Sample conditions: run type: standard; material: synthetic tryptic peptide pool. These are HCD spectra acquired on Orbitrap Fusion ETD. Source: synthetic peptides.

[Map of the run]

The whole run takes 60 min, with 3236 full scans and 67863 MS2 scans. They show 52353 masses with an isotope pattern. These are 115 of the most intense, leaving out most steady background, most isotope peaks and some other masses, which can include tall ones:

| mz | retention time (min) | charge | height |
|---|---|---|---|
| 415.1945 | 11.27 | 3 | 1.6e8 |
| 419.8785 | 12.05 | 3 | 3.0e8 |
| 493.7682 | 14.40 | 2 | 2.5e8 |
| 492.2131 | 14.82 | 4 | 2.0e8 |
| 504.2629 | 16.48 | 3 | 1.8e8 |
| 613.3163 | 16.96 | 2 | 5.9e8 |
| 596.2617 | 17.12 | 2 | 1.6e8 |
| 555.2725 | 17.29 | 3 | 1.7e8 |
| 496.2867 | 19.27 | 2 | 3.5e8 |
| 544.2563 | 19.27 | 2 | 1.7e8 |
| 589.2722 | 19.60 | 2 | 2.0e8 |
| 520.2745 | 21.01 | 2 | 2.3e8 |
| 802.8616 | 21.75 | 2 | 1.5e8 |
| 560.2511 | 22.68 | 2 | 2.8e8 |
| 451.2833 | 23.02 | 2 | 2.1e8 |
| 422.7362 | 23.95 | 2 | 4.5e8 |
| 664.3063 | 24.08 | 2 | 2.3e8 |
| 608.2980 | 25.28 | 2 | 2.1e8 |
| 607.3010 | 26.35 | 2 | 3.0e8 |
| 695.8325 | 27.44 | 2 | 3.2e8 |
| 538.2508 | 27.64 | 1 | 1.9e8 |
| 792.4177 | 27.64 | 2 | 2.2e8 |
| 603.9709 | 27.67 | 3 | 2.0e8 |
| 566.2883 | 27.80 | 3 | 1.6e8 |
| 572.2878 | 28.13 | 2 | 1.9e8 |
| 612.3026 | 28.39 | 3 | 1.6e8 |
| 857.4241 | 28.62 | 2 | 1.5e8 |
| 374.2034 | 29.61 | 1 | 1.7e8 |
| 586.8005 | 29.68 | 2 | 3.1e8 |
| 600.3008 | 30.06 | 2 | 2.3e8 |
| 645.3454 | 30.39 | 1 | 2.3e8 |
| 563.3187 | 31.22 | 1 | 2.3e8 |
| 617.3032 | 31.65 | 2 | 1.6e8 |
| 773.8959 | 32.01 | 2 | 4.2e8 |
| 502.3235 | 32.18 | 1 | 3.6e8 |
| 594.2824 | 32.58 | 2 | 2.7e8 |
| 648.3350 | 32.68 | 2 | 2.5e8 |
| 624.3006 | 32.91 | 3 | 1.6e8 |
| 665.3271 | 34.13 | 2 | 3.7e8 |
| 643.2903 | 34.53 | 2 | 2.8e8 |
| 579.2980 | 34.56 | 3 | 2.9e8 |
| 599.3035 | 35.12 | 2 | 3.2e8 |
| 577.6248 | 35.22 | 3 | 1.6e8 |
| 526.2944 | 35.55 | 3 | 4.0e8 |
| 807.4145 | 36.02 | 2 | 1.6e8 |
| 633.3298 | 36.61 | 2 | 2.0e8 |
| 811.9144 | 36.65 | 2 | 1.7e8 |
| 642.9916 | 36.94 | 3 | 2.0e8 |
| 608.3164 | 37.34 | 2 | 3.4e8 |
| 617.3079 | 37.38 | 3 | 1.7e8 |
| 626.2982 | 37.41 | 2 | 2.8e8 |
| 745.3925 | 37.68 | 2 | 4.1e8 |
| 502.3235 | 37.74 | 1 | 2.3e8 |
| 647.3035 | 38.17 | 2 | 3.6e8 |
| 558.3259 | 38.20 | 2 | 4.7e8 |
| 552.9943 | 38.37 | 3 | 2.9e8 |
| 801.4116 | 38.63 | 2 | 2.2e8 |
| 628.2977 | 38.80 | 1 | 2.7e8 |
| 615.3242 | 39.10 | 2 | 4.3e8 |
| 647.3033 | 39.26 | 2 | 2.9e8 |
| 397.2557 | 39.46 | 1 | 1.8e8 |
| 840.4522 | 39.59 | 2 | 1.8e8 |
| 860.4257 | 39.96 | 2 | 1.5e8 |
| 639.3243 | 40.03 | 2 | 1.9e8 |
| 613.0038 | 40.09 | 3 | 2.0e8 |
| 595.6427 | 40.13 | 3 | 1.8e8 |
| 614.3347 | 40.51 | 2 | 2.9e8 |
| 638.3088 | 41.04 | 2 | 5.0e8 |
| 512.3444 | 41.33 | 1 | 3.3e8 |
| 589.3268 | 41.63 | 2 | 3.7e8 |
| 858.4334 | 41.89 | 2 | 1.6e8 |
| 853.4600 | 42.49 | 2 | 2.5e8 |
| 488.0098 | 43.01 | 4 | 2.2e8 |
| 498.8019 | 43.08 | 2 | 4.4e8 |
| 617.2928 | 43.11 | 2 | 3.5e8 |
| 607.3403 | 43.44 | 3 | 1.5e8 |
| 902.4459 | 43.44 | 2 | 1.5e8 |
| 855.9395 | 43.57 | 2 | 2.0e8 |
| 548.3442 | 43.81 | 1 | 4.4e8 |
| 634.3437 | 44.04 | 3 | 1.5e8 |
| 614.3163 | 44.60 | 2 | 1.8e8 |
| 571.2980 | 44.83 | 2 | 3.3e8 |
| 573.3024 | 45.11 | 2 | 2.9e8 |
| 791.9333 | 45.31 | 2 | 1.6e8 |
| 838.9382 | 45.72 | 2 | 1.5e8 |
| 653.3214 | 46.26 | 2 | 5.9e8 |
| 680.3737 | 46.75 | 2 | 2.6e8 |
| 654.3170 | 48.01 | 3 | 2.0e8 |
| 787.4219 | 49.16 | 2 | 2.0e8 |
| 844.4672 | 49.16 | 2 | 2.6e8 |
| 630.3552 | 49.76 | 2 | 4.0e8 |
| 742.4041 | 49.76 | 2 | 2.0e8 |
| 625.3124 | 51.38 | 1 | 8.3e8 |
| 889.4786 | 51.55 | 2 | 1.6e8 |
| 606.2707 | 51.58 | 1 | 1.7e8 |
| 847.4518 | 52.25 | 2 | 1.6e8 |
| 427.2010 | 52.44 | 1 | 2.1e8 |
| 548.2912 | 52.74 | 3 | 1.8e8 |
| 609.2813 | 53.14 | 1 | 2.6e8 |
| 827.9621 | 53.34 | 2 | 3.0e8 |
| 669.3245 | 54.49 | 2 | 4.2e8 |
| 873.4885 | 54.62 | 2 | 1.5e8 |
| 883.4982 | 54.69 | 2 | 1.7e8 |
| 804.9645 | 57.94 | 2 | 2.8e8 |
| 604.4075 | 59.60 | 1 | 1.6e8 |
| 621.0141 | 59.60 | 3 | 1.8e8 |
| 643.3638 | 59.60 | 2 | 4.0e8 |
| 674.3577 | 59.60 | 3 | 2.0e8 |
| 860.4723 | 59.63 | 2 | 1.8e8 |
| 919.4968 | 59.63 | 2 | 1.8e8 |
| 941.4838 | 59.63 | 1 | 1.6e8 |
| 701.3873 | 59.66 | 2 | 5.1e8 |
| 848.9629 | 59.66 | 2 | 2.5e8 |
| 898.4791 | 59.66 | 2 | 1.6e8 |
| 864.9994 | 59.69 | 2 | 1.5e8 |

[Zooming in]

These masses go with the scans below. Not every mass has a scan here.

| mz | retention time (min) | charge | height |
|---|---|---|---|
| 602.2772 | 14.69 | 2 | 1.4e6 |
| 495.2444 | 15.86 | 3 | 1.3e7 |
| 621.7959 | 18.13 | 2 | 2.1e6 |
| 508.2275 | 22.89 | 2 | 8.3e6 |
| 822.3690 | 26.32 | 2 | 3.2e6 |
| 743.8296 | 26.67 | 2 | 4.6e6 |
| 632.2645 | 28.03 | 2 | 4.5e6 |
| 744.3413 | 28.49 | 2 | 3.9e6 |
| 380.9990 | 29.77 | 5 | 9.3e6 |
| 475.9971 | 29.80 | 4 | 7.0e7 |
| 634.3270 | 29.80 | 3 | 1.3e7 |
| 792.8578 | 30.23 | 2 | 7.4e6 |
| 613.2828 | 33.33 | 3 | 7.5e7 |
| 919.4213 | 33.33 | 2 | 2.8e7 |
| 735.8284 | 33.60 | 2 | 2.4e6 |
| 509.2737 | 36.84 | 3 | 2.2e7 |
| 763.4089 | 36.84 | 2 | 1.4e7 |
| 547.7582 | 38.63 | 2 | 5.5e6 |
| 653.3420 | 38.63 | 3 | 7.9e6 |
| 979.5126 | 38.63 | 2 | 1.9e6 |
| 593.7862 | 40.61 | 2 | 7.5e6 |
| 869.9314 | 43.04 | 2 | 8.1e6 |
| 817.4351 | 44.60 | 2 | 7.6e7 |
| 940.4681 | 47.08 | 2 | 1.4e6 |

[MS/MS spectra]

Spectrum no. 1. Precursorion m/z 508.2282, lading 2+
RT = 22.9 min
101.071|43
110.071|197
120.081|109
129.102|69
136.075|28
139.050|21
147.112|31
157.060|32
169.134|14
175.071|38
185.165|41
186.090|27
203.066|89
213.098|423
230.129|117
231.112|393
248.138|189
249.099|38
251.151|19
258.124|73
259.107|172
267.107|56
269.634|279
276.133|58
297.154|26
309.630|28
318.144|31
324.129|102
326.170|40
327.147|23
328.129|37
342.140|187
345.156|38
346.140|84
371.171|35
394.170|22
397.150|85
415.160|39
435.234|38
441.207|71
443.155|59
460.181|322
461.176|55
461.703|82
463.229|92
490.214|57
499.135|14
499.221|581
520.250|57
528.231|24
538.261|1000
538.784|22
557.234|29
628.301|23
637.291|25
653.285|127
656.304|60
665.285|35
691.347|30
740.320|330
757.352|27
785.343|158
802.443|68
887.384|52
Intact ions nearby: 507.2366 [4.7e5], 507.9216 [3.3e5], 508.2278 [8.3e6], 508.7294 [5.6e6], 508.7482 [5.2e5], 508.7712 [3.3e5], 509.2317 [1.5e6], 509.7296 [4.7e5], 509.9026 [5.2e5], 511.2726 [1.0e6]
Candidate peptides:
  QFSDPVEHG	near certain
Annotated peaks:
ion	m/z
a1	101.071
H immonium	110.071
F immonium	120.081
internal SD-28	175.071
internal SD	203.066
y2	213.098
a2	248.138
internal EH-18	249.099
b2-18	258.124
b2-17	259.107
internal EH	267.107
y5^2	269.634
b2	276.133
y6-18^2	318.144
y3-18	324.129
internal PVE	326.170
y6^2	327.147
y3	342.140
b3-18	345.156
b3-17	346.140
y4	441.207
b4-18	460.181
b8-18^2	461.703
internal PVEH	463.229
parent-18^2	499.221
y5-18	520.250
y5	538.261
b5-18	557.234
y6	653.285
b6-18	656.304
y7	740.320
b7-18	785.343
y8	887.384

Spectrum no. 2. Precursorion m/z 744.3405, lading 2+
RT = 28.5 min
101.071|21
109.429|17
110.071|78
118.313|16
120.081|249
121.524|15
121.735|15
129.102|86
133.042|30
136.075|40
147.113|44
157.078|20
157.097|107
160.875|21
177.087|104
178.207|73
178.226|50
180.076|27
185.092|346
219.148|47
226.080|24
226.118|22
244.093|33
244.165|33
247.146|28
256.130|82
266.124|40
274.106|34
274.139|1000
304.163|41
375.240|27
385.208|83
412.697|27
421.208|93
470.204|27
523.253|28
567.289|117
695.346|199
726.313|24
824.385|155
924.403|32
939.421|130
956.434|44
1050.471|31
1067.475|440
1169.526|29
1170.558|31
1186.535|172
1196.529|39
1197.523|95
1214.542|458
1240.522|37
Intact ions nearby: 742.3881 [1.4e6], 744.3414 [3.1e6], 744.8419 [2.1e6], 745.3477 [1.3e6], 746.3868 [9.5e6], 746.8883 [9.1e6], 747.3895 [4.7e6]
Candidate peptides:
  HQSTLQEDQFPSA	near certain
Annotated peaks:
ion	m/z
Q immonium	101.071
H immonium	110.071
F immonium	120.081
internal PS-28	157.097
y2	177.087
internal PS	185.092
internal DQ	244.093
y3-18	256.130
b2	266.124
y3	274.139
b7^2	412.697
y4	421.208
b5	567.289
b6	695.346
b7	824.385
b8	939.421
b9	1067.475
a10	1186.535
b10-18	1196.529
b10-17	1197.523
b10	1214.542

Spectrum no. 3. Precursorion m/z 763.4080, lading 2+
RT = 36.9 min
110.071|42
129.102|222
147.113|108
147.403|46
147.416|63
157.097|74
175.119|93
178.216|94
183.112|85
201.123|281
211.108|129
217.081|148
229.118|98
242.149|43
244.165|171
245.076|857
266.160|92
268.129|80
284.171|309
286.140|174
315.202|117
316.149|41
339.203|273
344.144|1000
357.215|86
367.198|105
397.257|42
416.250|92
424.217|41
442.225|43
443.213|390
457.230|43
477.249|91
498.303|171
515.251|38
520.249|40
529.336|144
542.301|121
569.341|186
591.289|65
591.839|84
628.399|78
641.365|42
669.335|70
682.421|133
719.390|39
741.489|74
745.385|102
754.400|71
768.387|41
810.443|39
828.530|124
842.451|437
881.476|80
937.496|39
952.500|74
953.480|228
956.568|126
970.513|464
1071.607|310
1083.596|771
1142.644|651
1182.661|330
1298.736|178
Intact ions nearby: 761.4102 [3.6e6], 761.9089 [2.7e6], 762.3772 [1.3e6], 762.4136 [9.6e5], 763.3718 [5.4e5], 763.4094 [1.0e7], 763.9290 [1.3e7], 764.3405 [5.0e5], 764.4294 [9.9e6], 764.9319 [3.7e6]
Candidate peptides:
  DEVVLQC[+57.0215]IATIHK	near certain
Annotated peaks:
ion	m/z
H immonium	110.071
y1-18	129.102
y1	147.113
internal EV-28	201.123
internal EV-18	211.108
a2	217.081
internal EV	229.118
internal LQ	242.149
b2	245.076
y2-18	266.160
y2	284.171
a3	316.149
b3	344.144
y3	397.257
b4	443.213
y8-17^2	477.249
y4	498.303
y9^2	542.301
y5	569.341
y10^2	591.839
y11^2	641.365
y6	682.421
parent-18^2	754.400
y7	842.451
y8-18	952.500
y8-17	953.480
y8	970.513
y9	1083.596
y10	1182.661

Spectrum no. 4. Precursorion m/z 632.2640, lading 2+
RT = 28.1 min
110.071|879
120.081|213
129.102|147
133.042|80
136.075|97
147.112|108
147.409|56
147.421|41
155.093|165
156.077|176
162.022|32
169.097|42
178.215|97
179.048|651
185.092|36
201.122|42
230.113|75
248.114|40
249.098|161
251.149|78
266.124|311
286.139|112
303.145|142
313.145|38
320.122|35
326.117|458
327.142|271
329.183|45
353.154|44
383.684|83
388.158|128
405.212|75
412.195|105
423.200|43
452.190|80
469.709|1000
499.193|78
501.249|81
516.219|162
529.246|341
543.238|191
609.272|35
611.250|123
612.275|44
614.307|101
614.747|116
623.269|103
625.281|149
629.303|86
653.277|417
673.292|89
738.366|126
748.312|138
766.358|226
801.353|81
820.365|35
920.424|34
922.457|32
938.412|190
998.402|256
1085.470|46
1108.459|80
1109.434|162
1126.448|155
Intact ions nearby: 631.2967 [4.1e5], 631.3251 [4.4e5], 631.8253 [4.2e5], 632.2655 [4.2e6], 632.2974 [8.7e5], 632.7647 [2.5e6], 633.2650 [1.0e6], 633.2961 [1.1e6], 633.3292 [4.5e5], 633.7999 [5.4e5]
Candidate peptides:
  HQSYHIGDFC[+57.0215]	near certain
Annotated peaks:
ion	m/z
H immonium	110.071
F immonium	120.081
C(cam) immonium	133.042
Y immonium	136.075
y1	179.048
b2-18	248.114
b2-17	249.098
internal HI	251.149
b2	266.124
internal IGD	286.139
internal GDF	320.122
y2	326.117
b5^2	327.142
b3	353.154
b6^2	383.684
internal SYH	388.158
b7^2	412.195
internal HIGD	423.200
b8^2	469.709
b4-17	499.193
internal SYHI	501.249
b4	516.219
b9^2	543.238
y5	611.250
a5	625.281
b5	653.277
a6	738.366
y6	748.312
b6	766.358
b8	938.412
y8	998.402
b9	1085.470
y9-18	1108.459
y9-17	1109.434
y9	1126.448

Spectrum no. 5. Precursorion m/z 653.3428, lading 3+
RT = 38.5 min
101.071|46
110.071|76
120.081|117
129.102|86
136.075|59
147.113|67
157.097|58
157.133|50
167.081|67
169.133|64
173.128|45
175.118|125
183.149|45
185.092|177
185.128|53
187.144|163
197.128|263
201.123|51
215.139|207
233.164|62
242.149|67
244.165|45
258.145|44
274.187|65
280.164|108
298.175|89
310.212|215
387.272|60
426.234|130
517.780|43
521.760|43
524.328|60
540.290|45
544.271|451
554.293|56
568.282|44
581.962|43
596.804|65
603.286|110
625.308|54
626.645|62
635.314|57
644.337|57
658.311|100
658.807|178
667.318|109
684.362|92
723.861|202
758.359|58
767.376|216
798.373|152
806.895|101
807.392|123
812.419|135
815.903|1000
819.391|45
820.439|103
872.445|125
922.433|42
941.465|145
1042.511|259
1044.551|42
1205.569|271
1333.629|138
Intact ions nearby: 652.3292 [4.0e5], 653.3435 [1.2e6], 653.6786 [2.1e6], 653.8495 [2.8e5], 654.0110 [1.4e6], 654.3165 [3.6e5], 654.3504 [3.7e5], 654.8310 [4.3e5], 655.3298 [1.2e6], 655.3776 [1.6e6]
Candidate peptides:
  LTIPSIQYTEQC[+57.0215]HLVR	near certain
Annotated peaks:
ion	m/z
Q immonium	101.071
H immonium	110.071
Y immonium	136.075
internal PS-28	157.097
internal PS-18	167.081
internal SI-28	173.128
y1	175.118
internal PS	185.092
a2	187.144
b2-18	197.128
internal SI	201.123
b2	215.139
internal IQ	242.149
y2	274.187
internal IPS-18	280.164
internal IPS	298.175
b3-18	310.212
y3	387.272
internal PSIQ	426.234
y8^2	521.760
y4	524.328
y13^3	544.271
y14^3	581.962
y9^2	603.286
y10-18^2	658.311
y10-17^2	658.807
y10^2	667.318
y5	684.362
y11^2	723.861
y12^2	767.376
y13-18^2	806.895
y13-17^2	807.392
y6	812.419
y13^2	815.903
y14^2	872.445
y7	941.465
y8	1042.511
y9	1205.569
y10	1333.629

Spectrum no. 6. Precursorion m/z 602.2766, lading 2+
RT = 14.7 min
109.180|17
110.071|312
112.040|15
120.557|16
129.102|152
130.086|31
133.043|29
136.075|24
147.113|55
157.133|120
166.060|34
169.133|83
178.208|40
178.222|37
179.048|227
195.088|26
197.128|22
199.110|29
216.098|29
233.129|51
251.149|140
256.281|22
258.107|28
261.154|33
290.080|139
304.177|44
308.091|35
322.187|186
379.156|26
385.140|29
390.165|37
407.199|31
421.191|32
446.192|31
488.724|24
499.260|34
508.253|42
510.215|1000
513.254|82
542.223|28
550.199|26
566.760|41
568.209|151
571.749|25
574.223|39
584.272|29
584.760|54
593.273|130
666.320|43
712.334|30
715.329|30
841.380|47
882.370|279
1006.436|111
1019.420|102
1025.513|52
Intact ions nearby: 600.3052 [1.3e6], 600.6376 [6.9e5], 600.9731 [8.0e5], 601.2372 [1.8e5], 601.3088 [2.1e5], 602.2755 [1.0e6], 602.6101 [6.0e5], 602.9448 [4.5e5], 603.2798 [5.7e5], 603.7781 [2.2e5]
Candidate peptides:
  IHAGEKPYEC[+57.0215]	near certain
Annotated peaks:
ion	m/z
H immonium	110.071
C(cam) immonium	133.043
Y immonium	136.075
y1	179.048
b2	251.149
internal AGE	258.107
y2-18	290.080
b3-18	304.177
y2	308.091
b3	322.187
internal PYE	390.165
b5	508.253
b9^2	513.254
y4-18	550.199
y4	568.209
parent-18^2	593.273
y7	882.370
b9	1025.513

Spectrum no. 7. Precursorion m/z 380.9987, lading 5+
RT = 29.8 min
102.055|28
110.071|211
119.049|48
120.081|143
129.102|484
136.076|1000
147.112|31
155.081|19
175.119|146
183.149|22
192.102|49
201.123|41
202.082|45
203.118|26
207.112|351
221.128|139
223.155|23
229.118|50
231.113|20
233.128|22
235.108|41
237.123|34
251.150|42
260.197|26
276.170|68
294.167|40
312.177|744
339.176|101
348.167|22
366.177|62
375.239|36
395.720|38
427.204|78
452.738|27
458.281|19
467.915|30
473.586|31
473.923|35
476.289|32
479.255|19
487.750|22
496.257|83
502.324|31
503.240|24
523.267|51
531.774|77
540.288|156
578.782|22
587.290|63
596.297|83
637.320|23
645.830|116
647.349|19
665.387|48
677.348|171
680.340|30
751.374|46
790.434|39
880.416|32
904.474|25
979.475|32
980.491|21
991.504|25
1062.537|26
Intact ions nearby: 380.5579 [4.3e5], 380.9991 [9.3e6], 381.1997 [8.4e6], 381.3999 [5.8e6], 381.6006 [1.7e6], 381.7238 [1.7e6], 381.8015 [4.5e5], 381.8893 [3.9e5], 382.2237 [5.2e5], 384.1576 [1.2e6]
Candidate peptides:
  AYTFKVEASNLHLDHR	near certain
Annotated peaks:
ion	m/z
E immonium	102.055
H immonium	110.071
F immonium	120.081
Y immonium	136.076
y1	175.119
internal VE-28	201.123
internal SN	202.082
a2	207.112
internal LH-28	223.155
internal VE	229.118
b2	235.108
internal LH	251.150
internal FK	276.170
y2-18	294.167
y2	312.177
y5^2	339.176
internal HLD	366.177
internal FKV	375.239
y6^2	395.720
y3	427.204
y7^2	452.738
y12^3	473.586
y12^3 13C	473.923
internal TFKV	476.289
internal LHLD	479.255
y8^2	496.257
internal HLDH	503.240
y9^2	531.774
y4	540.288
y10-18^2	587.290
y10^2	596.297
y11-17^2	637.320
y11^2	645.830
y5	677.348
y6	790.434
y7	904.474
y8	991.504
y9	1062.537

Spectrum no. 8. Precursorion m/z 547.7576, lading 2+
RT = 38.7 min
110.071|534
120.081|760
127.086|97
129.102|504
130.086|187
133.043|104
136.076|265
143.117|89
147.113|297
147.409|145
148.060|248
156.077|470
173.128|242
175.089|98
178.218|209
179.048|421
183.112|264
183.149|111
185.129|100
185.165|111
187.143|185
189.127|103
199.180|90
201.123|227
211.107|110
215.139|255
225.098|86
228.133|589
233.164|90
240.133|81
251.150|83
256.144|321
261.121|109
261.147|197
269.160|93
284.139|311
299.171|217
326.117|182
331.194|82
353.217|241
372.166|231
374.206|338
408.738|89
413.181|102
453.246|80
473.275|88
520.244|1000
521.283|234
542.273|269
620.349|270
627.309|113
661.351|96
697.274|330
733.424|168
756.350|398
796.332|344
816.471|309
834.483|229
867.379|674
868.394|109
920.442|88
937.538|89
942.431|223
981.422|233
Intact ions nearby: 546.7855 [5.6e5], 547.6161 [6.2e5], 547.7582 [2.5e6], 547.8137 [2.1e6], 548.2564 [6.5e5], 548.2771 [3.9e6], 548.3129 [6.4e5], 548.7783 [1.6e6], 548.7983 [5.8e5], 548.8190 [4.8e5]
Candidate peptides:
  LNAVSHFFC[+57.0215]	near certain
Annotated peaks:
ion	m/z
H immonium	110.071
F immonium	120.081
C(cam) immonium	133.043
y1	179.048
b2-17	211.107
b2	228.133
b3	299.171
y2	326.117
internal SHF	372.166
y5	697.274
y7	867.379
y7 13C	868.394
y8	981.422

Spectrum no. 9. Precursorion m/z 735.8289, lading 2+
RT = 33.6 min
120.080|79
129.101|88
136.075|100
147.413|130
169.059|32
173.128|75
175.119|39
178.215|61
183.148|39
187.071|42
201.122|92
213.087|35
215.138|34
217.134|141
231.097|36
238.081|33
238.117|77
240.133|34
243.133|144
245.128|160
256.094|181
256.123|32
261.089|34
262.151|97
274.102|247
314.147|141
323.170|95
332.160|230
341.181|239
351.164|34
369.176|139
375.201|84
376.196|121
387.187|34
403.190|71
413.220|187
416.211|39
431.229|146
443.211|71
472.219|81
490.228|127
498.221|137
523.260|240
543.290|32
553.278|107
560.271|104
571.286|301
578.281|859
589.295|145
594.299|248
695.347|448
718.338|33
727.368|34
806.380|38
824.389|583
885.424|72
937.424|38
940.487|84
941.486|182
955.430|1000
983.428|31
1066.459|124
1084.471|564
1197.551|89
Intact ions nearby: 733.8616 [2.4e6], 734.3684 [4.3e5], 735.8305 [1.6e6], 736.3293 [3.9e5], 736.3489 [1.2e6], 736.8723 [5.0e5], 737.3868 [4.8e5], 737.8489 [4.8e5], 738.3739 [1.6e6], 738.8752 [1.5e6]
Candidate peptides:
  EGSLEMETAFNSR	near certain
Annotated peaks:
ion	m/z
F immonium	120.080
b2-18	169.059
internal SL-28	173.128
y1	175.119
b2	187.071
internal SL	201.122
internal ET-18	213.087
internal LE-28	215.138
internal ET	231.097
internal LE	243.133
b3-18	256.094
internal EM	261.089
y2	262.151
b3	274.102
b4-18	369.176
y3	376.196
b4	387.187
b5-18	498.221
y4	523.260
y5	594.299
y6	695.347
y7-18	806.380
y7	824.389
y8-18	937.424
y8	955.430
y9-18	1066.459
y9	1084.471
y10	1197.551

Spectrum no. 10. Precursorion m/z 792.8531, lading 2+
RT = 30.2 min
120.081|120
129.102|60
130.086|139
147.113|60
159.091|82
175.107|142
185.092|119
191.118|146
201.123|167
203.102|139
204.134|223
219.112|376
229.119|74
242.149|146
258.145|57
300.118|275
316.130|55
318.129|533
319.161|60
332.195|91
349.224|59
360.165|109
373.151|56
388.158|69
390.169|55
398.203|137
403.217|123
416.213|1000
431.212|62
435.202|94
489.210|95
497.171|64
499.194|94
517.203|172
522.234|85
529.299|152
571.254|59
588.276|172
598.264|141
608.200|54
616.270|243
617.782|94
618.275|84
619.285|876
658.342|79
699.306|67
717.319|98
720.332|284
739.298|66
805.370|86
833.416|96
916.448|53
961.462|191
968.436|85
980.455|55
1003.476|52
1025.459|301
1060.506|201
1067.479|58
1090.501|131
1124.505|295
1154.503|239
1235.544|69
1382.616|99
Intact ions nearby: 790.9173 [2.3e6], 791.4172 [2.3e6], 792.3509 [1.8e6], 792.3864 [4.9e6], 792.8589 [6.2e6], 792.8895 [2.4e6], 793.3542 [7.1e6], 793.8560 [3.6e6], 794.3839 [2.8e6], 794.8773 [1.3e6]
Candidate peptides:
  TTDIEGYM[+15.9949]ELPDGK	very likely
Annotated peaks:
ion	m/z
y1-18	129.102
y1-17	130.086
y1	147.113
a2	175.107
b2-18	185.092
internal DI-28	201.123
b2	203.102
y2	204.134
internal DI	229.119
b3-18	300.118
b3	318.129
y3	319.161
internal M[+15.9949]EL	390.169
y4-18	398.203
a4	403.217
y4	416.213
b4	431.212
internal EGYM[+15.9949]	497.171
y5	529.299
y6	658.342
y7	805.370
y9-64	961.462
y8	968.436
y9	1025.459
y10-64	1090.501
y10	1154.503
y12	1382.616

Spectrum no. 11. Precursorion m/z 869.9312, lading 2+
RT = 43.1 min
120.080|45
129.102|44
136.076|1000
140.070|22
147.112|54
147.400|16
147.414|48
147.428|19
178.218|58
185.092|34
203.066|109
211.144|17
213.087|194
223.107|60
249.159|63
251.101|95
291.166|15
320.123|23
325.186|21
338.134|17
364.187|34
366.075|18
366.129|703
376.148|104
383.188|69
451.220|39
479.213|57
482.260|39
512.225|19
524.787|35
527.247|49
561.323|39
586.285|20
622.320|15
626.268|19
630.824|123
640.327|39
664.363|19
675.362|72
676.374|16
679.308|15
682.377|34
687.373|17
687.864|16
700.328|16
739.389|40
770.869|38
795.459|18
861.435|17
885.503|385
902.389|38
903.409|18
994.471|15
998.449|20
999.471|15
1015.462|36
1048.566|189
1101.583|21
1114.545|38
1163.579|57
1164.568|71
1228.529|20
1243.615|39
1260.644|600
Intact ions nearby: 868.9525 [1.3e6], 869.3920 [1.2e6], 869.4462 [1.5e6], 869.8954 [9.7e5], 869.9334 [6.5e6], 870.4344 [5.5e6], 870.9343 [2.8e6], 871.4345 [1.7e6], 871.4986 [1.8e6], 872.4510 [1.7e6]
Candidate peptides:
  SDYLPDYPLNSDLVK	near certain
Annotated peaks:
ion	m/z
y1-18	129.102
Y immonium	136.076
y1	147.112
internal PD-28	185.092
b2	203.066
internal LP	211.144
internal PD	213.087
internal PLN	325.186
a3	338.134
b3	366.129
internal PDY	376.148
a4	451.220
b4	479.213
y9^2	524.787
internal PLNSD	527.247
y5	561.323
internal PDYPL	586.285
y11^2	630.824
internal PLNSDL	640.327
y6	675.362
y6 13C	676.374
y12^2	687.373
y12^2 13C	687.864
internal PDYPLN	700.328
y8	885.503
y9	1048.566
y11-17	1243.615
y11	1260.644

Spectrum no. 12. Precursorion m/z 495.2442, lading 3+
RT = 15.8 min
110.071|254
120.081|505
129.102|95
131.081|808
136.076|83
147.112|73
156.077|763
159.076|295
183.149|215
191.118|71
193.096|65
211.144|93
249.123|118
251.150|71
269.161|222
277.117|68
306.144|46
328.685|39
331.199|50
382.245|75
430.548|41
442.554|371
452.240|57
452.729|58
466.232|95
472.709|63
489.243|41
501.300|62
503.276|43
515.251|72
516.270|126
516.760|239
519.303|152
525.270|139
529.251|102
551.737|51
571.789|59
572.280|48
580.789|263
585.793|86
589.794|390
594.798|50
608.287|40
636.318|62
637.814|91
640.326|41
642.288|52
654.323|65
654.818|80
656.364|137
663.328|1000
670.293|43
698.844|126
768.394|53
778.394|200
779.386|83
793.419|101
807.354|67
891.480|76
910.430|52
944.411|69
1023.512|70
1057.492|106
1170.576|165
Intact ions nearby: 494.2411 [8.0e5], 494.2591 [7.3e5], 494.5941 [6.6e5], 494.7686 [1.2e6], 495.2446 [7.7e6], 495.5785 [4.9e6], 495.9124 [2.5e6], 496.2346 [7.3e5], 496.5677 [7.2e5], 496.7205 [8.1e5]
Candidate peptides:
  SAFEQQHHHLLH	near certain
Annotated peaks:
ion	m/z
H immonium	110.071
F immonium	120.081
a2	131.081
y1	156.077
b2	159.076
internal FE-28	249.123
y2-18	251.150
y2	269.161
internal FE	277.117
b3	306.144
y5^2	328.685
y3	382.245
y10^3	442.554
y7-17^2	452.729
y11^3	466.232
parent-18^3	489.243
y4-18	501.300
y8-17^2	516.760
y4	519.303
y8^2	525.270
y9-18^2	580.789
y9^2	589.794
b10^2	608.287
y10-18^2	654.323
y10-17^2	654.818
y5	656.364
y10^2	663.328
y11^2	698.844
y6	793.419

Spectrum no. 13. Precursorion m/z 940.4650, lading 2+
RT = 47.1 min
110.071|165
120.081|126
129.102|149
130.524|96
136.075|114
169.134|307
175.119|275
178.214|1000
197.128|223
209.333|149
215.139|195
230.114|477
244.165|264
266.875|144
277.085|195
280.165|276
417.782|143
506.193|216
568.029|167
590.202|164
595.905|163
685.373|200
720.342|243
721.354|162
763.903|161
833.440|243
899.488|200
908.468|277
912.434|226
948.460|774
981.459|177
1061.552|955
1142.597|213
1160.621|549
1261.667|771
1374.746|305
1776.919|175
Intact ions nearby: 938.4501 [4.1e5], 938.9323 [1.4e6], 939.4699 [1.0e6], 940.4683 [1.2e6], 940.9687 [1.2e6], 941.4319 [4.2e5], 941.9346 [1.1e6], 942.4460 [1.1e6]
Candidate peptides:
  TQM[+15.9949]ELTVIDLESEISR	very likely
Annotated peaks:
ion	m/z
y1	175.119
internal LT-18	197.128
internal LT	215.139
b2	230.114
internal M[+15.9949]E	277.085
b4	506.193
y7	833.440
parent-64^2	908.468
y8	948.460
y9	1061.552
y11	1261.667
y12	1374.746

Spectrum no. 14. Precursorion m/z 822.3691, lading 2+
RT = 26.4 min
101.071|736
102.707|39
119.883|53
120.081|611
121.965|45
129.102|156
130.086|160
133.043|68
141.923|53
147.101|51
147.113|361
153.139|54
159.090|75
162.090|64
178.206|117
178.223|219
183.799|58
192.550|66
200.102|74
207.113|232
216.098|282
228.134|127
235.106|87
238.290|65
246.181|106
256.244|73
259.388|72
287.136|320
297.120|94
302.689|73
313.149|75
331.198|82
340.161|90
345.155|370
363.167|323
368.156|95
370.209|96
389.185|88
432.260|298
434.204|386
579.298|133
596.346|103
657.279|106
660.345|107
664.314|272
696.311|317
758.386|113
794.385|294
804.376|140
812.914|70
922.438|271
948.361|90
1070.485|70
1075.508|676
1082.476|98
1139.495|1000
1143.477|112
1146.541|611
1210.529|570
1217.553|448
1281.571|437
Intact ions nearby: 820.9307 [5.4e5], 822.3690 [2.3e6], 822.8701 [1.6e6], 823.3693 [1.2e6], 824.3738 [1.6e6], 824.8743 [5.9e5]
Candidate peptides:
  FSQAAGC[+57.0215]QNTM[+15.9949]WVK	near certain
Annotated peaks:
ion	m/z
Q immonium	101.071
F immonium	120.081
y1-18	129.102
y1-17	130.086
C(cam) immonium	133.043
y1	147.113
W immonium	159.090
internal QA	200.102
a2	207.113
internal SQ	216.098
b2	235.106
y2	246.181
internal SQA	287.136
b3-18	345.155
b3	363.167
y3	432.260
b4	434.204
y4	579.298
y12-18^2	696.311
y6	794.385
y7	922.438
y9-64	1075.508
y8	1082.476
y9	1139.495
y10-64	1146.541
y10	1210.529
y11	1281.571

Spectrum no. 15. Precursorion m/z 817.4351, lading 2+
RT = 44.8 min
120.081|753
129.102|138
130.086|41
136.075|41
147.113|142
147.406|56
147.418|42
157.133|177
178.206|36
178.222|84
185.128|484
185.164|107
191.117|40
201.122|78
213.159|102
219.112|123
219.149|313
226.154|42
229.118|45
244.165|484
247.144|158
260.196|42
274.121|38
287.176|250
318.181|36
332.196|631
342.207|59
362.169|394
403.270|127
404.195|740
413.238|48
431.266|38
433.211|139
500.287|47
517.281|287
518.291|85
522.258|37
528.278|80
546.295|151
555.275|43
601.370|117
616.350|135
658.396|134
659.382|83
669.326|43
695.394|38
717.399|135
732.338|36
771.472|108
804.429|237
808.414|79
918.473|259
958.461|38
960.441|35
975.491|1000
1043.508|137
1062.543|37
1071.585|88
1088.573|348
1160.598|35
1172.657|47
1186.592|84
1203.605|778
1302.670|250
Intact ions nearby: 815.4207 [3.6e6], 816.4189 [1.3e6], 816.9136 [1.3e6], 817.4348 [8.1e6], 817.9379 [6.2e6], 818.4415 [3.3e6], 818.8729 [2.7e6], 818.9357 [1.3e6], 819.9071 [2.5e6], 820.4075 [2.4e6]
Candidate peptides:
  LAFVDLGNSTVIC[+57.0215]PK	near certain
Annotated peaks:
ion	m/z
F immonium	120.081
y1-18	129.102
y1-17	130.086
y1	147.113
a2	157.133
b2	185.128
internal VI-28	185.164
internal AF-28	191.117
internal TV	201.122
internal VI	213.159
internal AF	219.112
internal FV-28	219.149
y2-18	226.154
internal DL	229.118
y2	244.165
internal FV	247.144
internal IC[+57.0215]	274.121
internal AFV	318.181
b3	332.196
internal FVD	362.169
a4	403.270
y3	404.195
b4	431.266
internal AFVD	433.211
y4	517.281
a5	518.291
b5-18	528.278
b5	546.295
y5	616.350
b6	659.382
y6	717.399
y7	804.429
y8	918.473
y9-17	958.461
y9	975.491
y10	1088.573
y11-17	1186.592
y11	1203.605
y12	1302.670

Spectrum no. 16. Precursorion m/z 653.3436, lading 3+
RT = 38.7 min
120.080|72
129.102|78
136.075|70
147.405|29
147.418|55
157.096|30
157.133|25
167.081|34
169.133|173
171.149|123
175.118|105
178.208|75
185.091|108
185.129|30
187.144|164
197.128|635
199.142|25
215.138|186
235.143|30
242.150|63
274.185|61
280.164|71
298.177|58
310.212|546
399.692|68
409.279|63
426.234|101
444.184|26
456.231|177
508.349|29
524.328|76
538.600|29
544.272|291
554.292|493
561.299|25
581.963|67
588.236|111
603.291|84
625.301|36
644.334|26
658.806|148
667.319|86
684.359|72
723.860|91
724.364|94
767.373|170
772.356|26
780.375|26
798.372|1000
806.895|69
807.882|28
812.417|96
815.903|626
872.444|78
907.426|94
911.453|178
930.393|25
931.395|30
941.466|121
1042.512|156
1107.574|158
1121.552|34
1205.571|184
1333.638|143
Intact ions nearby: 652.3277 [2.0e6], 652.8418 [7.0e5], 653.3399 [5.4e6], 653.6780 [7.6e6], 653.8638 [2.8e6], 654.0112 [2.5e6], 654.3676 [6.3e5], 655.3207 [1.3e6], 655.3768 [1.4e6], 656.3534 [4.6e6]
The same precursor as scan 5 and at about the same time. Recurring here: scan 5's y10, y10^2, y11^2, y12^2, y13^2, y13^3, y14^2 and y14^3.
Candidate peptides:
  LTIPSIQYTEQC[+57.0215]HLVR	near certain
Annotated peaks:
ion	m/z
Y immonium	136.075
internal PS-28	157.096
internal PS-18	167.081
y1	175.118
internal PS	185.091
a2	187.144
b2-18	197.128
b2	215.138
internal IQ	242.150
y2	274.185
internal IPS-18	280.164
internal IPS	298.177
b3-18	310.212
internal PSIQ	426.234
y4	524.328
y13^3	544.272
y14^3	581.963
y9^2	603.291
y10-17^2	658.806
y10^2	667.319
y5	684.359
y11^2	723.860
y11^2 13C	724.364
y12^2	767.373
y13-18^2	806.895
y6	812.417
y13^2	815.903
y14^2	872.444
y7	941.466
y8	1042.512
y9	1205.571
y10	1333.638

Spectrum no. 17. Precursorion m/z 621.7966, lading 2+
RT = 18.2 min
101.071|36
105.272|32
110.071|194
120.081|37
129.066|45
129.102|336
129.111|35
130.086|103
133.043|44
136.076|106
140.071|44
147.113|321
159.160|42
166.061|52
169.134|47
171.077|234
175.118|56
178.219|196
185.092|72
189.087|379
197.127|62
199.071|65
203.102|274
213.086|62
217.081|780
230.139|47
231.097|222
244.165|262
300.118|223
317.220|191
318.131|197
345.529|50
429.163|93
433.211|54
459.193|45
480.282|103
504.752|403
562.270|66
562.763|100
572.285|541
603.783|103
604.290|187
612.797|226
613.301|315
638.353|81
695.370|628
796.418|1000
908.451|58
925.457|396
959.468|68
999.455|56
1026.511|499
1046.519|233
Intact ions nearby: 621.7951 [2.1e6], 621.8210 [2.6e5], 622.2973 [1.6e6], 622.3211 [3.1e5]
Candidate peptides:
  TDTETGSAYAVK	near certain
Annotated peaks:
ion	m/z
y1-18	129.102
y1-17	130.086
Y immonium	136.076
y1	147.113
a2	189.087
b2-18	199.071
internal TE-28	203.102
internal TE-18	213.086
b2	217.081
internal TE	231.097
b3-18	300.118
y3	317.220
b3	318.131
b4-18	429.163
y4	480.282
y10-18^2	504.752
y11-18^2	562.270
y11-17^2	562.763
parent-18^2	612.797
parent-18^2 13C	613.301
y6	638.353
y7	695.370
y8	796.418
y9-17	908.451
y9	925.457
y10	1026.511

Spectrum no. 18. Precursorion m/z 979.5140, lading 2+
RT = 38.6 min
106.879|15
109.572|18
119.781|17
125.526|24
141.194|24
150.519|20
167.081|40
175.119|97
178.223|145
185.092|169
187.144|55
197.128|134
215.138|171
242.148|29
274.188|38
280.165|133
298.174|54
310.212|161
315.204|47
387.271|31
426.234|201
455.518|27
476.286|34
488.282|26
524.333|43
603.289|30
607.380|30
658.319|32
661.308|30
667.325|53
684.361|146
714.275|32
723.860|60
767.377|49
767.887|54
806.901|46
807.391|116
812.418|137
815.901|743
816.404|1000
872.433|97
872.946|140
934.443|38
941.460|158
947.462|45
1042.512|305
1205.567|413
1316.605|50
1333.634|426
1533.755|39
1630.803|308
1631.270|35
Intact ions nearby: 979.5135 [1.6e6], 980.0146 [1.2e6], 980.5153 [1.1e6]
The same neutral mass as scan 16, in a different charge state and at about the same time. Shared peaks include scan 16's y9, y9^2, y10, y10^2, y11^2, y12^2, y13^2 and y14^2.
Candidate peptides:
  LTIPSIQYTEQC[+57.0215]HLVR	near certain
Annotated peaks:
ion	m/z
internal PS-18	167.081
y1	175.119
internal PS	185.092
a2	187.144
b2-18	197.128
b2	215.138
internal IQ	242.148
y2	274.188
internal IPS-18	280.165
internal IPS	298.174
b3-18	310.212
y3	387.271
internal PSIQ	426.234
y4	524.333
y9^2	603.289
b6-18	607.380
y10-18^2	658.319
y10^2	667.325
y5	684.361
y11^2	723.860
y12^2	767.377
y12^2 13C	767.887
y13-18^2	806.901
y13-17^2	807.391
y6	812.418
y13^2	815.901
y13^2 13C	816.404
y14^2	872.433
y14^2 13C	872.946
y7	941.460
y8	1042.512
y9	1205.567
y10-17	1316.605
y10	1333.634
y12	1533.755
y13	1630.803

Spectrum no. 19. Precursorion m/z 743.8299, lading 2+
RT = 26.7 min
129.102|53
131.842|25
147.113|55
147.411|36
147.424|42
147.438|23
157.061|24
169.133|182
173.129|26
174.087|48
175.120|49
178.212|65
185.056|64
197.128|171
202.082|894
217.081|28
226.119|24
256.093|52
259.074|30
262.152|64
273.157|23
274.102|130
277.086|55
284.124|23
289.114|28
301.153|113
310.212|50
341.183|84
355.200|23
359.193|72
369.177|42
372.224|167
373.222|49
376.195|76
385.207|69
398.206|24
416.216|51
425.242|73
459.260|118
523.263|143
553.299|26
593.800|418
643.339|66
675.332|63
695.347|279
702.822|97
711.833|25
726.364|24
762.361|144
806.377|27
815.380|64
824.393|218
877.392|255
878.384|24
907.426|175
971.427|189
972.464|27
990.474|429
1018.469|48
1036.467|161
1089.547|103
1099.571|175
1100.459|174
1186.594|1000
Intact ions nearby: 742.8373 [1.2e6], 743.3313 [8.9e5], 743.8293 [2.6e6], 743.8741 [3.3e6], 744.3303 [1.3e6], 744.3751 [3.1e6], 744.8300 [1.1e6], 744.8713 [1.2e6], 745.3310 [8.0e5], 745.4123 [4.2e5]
Compared with scan 9, this peptide measures about 16.00 Da heavier. Recurring here: scan 9's b3, y1, y2, y3, y4, y6 and y7. Shifted by that mass: that scan's y8 to 971.427, y9 to 1100.459.
Candidate peptides:
  EGSLEM[+15.9949]ETAFNSR	near certain
Annotated peaks:
ion	m/z
y1	175.120
b3-18	256.093
y2	262.152
b3	274.102
b4-18	369.177
y3	376.195
y4	523.263
y6	695.347
parent-64^2	711.833
y7-18	806.377
y7	824.393
y8-64	907.426
y8	971.427
y9-64	1036.467
y9	1100.459

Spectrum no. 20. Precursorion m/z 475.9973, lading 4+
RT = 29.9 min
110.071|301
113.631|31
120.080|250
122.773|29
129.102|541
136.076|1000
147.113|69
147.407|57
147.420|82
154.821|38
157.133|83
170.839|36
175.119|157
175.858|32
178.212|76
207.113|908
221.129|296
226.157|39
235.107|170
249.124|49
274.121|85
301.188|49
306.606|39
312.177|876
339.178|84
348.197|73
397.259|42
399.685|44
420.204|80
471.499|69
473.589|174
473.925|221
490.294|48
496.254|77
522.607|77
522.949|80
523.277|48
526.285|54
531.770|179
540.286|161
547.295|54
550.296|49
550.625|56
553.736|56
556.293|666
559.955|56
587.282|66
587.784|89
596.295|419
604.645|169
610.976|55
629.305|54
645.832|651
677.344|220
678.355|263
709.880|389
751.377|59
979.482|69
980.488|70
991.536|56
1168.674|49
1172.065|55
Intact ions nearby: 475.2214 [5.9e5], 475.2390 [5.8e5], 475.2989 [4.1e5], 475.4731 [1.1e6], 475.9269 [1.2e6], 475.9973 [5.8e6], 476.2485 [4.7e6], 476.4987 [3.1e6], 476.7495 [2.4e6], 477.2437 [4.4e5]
The same neutral mass as scan 7, in a different charge state and at about the same time. Recurring here: that scan's y4, y5, y5^2, y8^2, y9^2, y10^2, y11^2 and y12^3.
Candidate peptides:
  AYTFKVEASNLHLDHR	near certain
Annotated peaks:
ion	m/z
H immonium	110.071
F immonium	120.080
Y immonium	136.076
y1	175.119
a2	207.113
internal TF-28	221.129
b2	235.107
internal TF	249.124
y2	312.177
y5^2	339.178
parent-18^4	471.499
y12^3	473.589
y12^3 13C	473.925
y8^2	496.254
y13^3	522.607
y13^3 13C	522.949
y13^3 13C2	523.277
y9^2	531.770
y4	540.286
y10-18^2	587.282
y10-17^2	587.784
y10^2	596.295
y11^2	645.832
y5	677.344
y12^2	709.880
b9-18	979.482
b9-17	980.488

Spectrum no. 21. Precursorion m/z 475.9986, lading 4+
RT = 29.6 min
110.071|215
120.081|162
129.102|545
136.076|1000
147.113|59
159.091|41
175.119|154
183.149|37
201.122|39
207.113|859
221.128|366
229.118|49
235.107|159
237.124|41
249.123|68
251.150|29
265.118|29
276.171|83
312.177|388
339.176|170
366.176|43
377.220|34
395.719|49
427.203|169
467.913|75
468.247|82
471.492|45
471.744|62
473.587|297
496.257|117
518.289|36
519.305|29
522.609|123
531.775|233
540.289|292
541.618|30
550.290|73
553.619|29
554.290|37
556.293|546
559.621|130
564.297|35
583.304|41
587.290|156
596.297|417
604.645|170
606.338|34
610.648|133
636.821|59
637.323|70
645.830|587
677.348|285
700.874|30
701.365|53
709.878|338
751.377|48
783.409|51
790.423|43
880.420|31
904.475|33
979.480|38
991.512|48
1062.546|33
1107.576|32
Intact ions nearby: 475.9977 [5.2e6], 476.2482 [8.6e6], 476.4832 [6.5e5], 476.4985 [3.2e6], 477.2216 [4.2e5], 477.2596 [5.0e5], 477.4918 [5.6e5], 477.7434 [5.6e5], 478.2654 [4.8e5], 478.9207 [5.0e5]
The same precursor as scan 20 and at about the same time. Shared peaks include scan 20's y5^2, y8^2, y9^2, y10^2, y11^2, y12^2, y12^3 and y13^3.
Candidate peptides:
  AYTFKVEASNLHLDHR	near certain
Annotated peaks:
ion	m/z
H immonium	110.071
F immonium	120.081
Y immonium	136.076
y1	175.119
internal VE-28	201.122
a2	207.113
internal TF-28	221.128
internal VE	229.118
b2	235.107
internal YT-28	237.124
internal TF	249.123
internal LH	251.150
internal YT	265.118
internal FK	276.171
y2	312.177
y5^2	339.176
internal HLD	366.176
internal TFK	377.220
y6^2	395.719
y3	427.203
parent-18^4	471.492
parent-17^4	471.744
y12^3	473.587
y8^2	496.257
y13^3	522.609
y9^2	531.775
y4	540.289
y10-18^2	587.290
y10^2	596.297
y15^3	610.648
y11-18^2	636.821
y11-17^2	637.323
y11^2	645.830
y5	677.348
y12-18^2	700.874
y12-17^2	701.365
y12^2	709.878
y13^2	783.409
y6	790.423
y7	904.475
b9-18	979.480
y8	991.512
y9	1062.546

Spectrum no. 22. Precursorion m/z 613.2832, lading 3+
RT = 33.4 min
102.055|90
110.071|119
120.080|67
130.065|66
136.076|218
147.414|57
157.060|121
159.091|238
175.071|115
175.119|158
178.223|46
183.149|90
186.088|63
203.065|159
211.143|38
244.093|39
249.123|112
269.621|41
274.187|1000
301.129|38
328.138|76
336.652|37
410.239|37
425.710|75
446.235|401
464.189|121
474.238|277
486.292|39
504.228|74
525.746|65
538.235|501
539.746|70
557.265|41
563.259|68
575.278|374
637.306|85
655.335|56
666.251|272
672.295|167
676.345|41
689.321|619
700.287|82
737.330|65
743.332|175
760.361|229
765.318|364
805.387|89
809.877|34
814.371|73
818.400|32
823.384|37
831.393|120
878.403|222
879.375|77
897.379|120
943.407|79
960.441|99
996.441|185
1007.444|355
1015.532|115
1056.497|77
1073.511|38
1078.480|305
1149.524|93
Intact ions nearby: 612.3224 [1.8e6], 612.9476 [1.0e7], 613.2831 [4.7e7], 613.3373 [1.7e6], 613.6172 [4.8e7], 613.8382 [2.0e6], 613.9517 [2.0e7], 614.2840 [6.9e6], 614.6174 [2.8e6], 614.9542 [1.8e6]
Candidate peptides:
  SDYYHVLEAANEGDVR	near certain
Annotated peaks:
ion	m/z
E immonium	102.055
H immonium	110.071
Y immonium	136.076
a2	175.071
y1	175.119
internal AN	186.088
b2	203.065
internal NE	244.093
y2	274.187
internal YH	301.129
y6-17^2	336.652
y4	446.235
internal YYH	464.189
b8^2	504.228
b9^2	539.746
y5-18	557.265
internal YYHV	563.259
y5	575.278
y12^2	655.335
b5	666.251
y6-17	672.295
y6	689.321
a6	737.330
y7-17	743.332
y7	760.361
b6	765.318
y14-17^2	809.877
y8-17	814.371
y14^2	818.400
y8	831.393
b7	878.403
y9-17	943.407
y9	960.441
b8	1007.444
y10-17	1056.497
y10	1073.511
b9	1078.480
b10	1149.524

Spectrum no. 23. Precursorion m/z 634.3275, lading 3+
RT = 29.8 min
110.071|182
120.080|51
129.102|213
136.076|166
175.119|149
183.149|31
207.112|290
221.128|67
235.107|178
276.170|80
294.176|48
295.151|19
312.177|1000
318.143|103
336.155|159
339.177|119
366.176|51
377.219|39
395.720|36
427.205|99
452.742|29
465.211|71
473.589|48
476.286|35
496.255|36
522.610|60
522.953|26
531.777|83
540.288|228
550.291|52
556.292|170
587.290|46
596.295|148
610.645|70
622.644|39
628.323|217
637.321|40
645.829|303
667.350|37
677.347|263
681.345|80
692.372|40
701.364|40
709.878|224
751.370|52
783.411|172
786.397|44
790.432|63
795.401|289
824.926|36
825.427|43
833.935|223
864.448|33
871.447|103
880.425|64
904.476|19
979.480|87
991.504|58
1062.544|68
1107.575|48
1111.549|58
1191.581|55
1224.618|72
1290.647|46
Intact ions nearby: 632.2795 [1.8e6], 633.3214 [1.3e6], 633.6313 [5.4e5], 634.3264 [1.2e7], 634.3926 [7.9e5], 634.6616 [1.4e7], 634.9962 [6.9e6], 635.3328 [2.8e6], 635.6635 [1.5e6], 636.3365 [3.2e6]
The same neutral mass as scan 20, in a different charge state and at about the same time. The peaks in common include that scan's y5, y5^2, y8^2, y9^2, y10^2, y11^2, y12^2 and y13^3.
Candidate peptides:
  AYTFKVEASNLHLDHR	near certain
Annotated peaks:
ion	m/z
H immonium	110.071
F immonium	120.080
Y immonium	136.076
y1	175.119
a2	207.112
b2	235.107
internal FK	276.170
y2-17	295.151
y2	312.177
b3-18	318.143
b3	336.155
y5^2	339.177
internal HLD	366.176
internal TFK	377.219
y6^2	395.720
y3	427.205
y7^2	452.742
b4-18	465.211
internal TFKV	476.286
y8^2	496.255
y13^3	522.610
y13^3 13C	522.953
y9^2	531.777
y4	540.288
y14^3	556.292
y10-18^2	587.290
y10^2	596.295
y15^3	610.645
parent-18^3	628.323
y11-17^2	637.321
y11^2	645.829
y5	677.347
b12^2	681.345
b6-18	692.372
y12-17^2	701.364
y12^2	709.878
y13^2	783.411
b14-18^2	786.397
y6	790.432
b14^2	795.401
y14-18^2	824.926
y14-17^2	825.427
y14^2	833.935
y7	904.476
b9-18	979.480
y8	991.504
y9	1062.544
b10	1111.549
y10	1191.581
b11	1224.618
y11	1290.647

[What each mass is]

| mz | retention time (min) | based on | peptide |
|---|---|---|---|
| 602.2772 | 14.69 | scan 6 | IHAGEKPYEC[+57.0215] |
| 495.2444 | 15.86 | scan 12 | SAFEQQHHHLLH |
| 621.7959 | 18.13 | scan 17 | TDTETGSAYAVK |
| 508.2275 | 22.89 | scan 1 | QFSDPVEHG |
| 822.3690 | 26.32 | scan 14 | FSQAAGC[+57.0215]QNTM[+15.9949]WVK |
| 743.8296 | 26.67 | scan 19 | EGSLEM[+15.9949]ETAFNSR |
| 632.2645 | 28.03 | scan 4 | HQSYHIGDFC[+57.0215] |
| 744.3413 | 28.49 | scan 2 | HQSTLQEDQFPSA |
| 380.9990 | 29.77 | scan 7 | AYTFKVEASNLHLDHR |
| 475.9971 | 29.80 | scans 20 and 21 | AYTFKVEASNLHLDHR |
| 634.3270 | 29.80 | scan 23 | AYTFKVEASNLHLDHR |
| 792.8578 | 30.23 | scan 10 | TTDIEGYM[+15.9949]ELPDGK |
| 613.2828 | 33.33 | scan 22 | SDYYHVLEAANEGDVR |
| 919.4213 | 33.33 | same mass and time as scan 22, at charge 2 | SDYYHVLEAANEGDVR |
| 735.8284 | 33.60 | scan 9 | EGSLEMETAFNSR |
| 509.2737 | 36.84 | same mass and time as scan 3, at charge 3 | DEVVLQC[+57.0215]IATIHK |
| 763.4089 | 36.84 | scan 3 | DEVVLQC[+57.0215]IATIHK |
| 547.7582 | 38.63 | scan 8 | LNAVSHFFC[+57.0215] |
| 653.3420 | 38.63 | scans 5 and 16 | LTIPSIQYTEQC[+57.0215]HLVR |
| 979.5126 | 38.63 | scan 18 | LTIPSIQYTEQC[+57.0215]HLVR |
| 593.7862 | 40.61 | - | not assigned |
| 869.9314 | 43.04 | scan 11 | SDYLPDYPLNSDLVK |
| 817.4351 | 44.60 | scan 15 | LAFVDLGNSTVIC[+57.0215]PK |
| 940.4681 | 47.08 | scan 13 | TQM[+15.9949]ELTVIDLESEISR |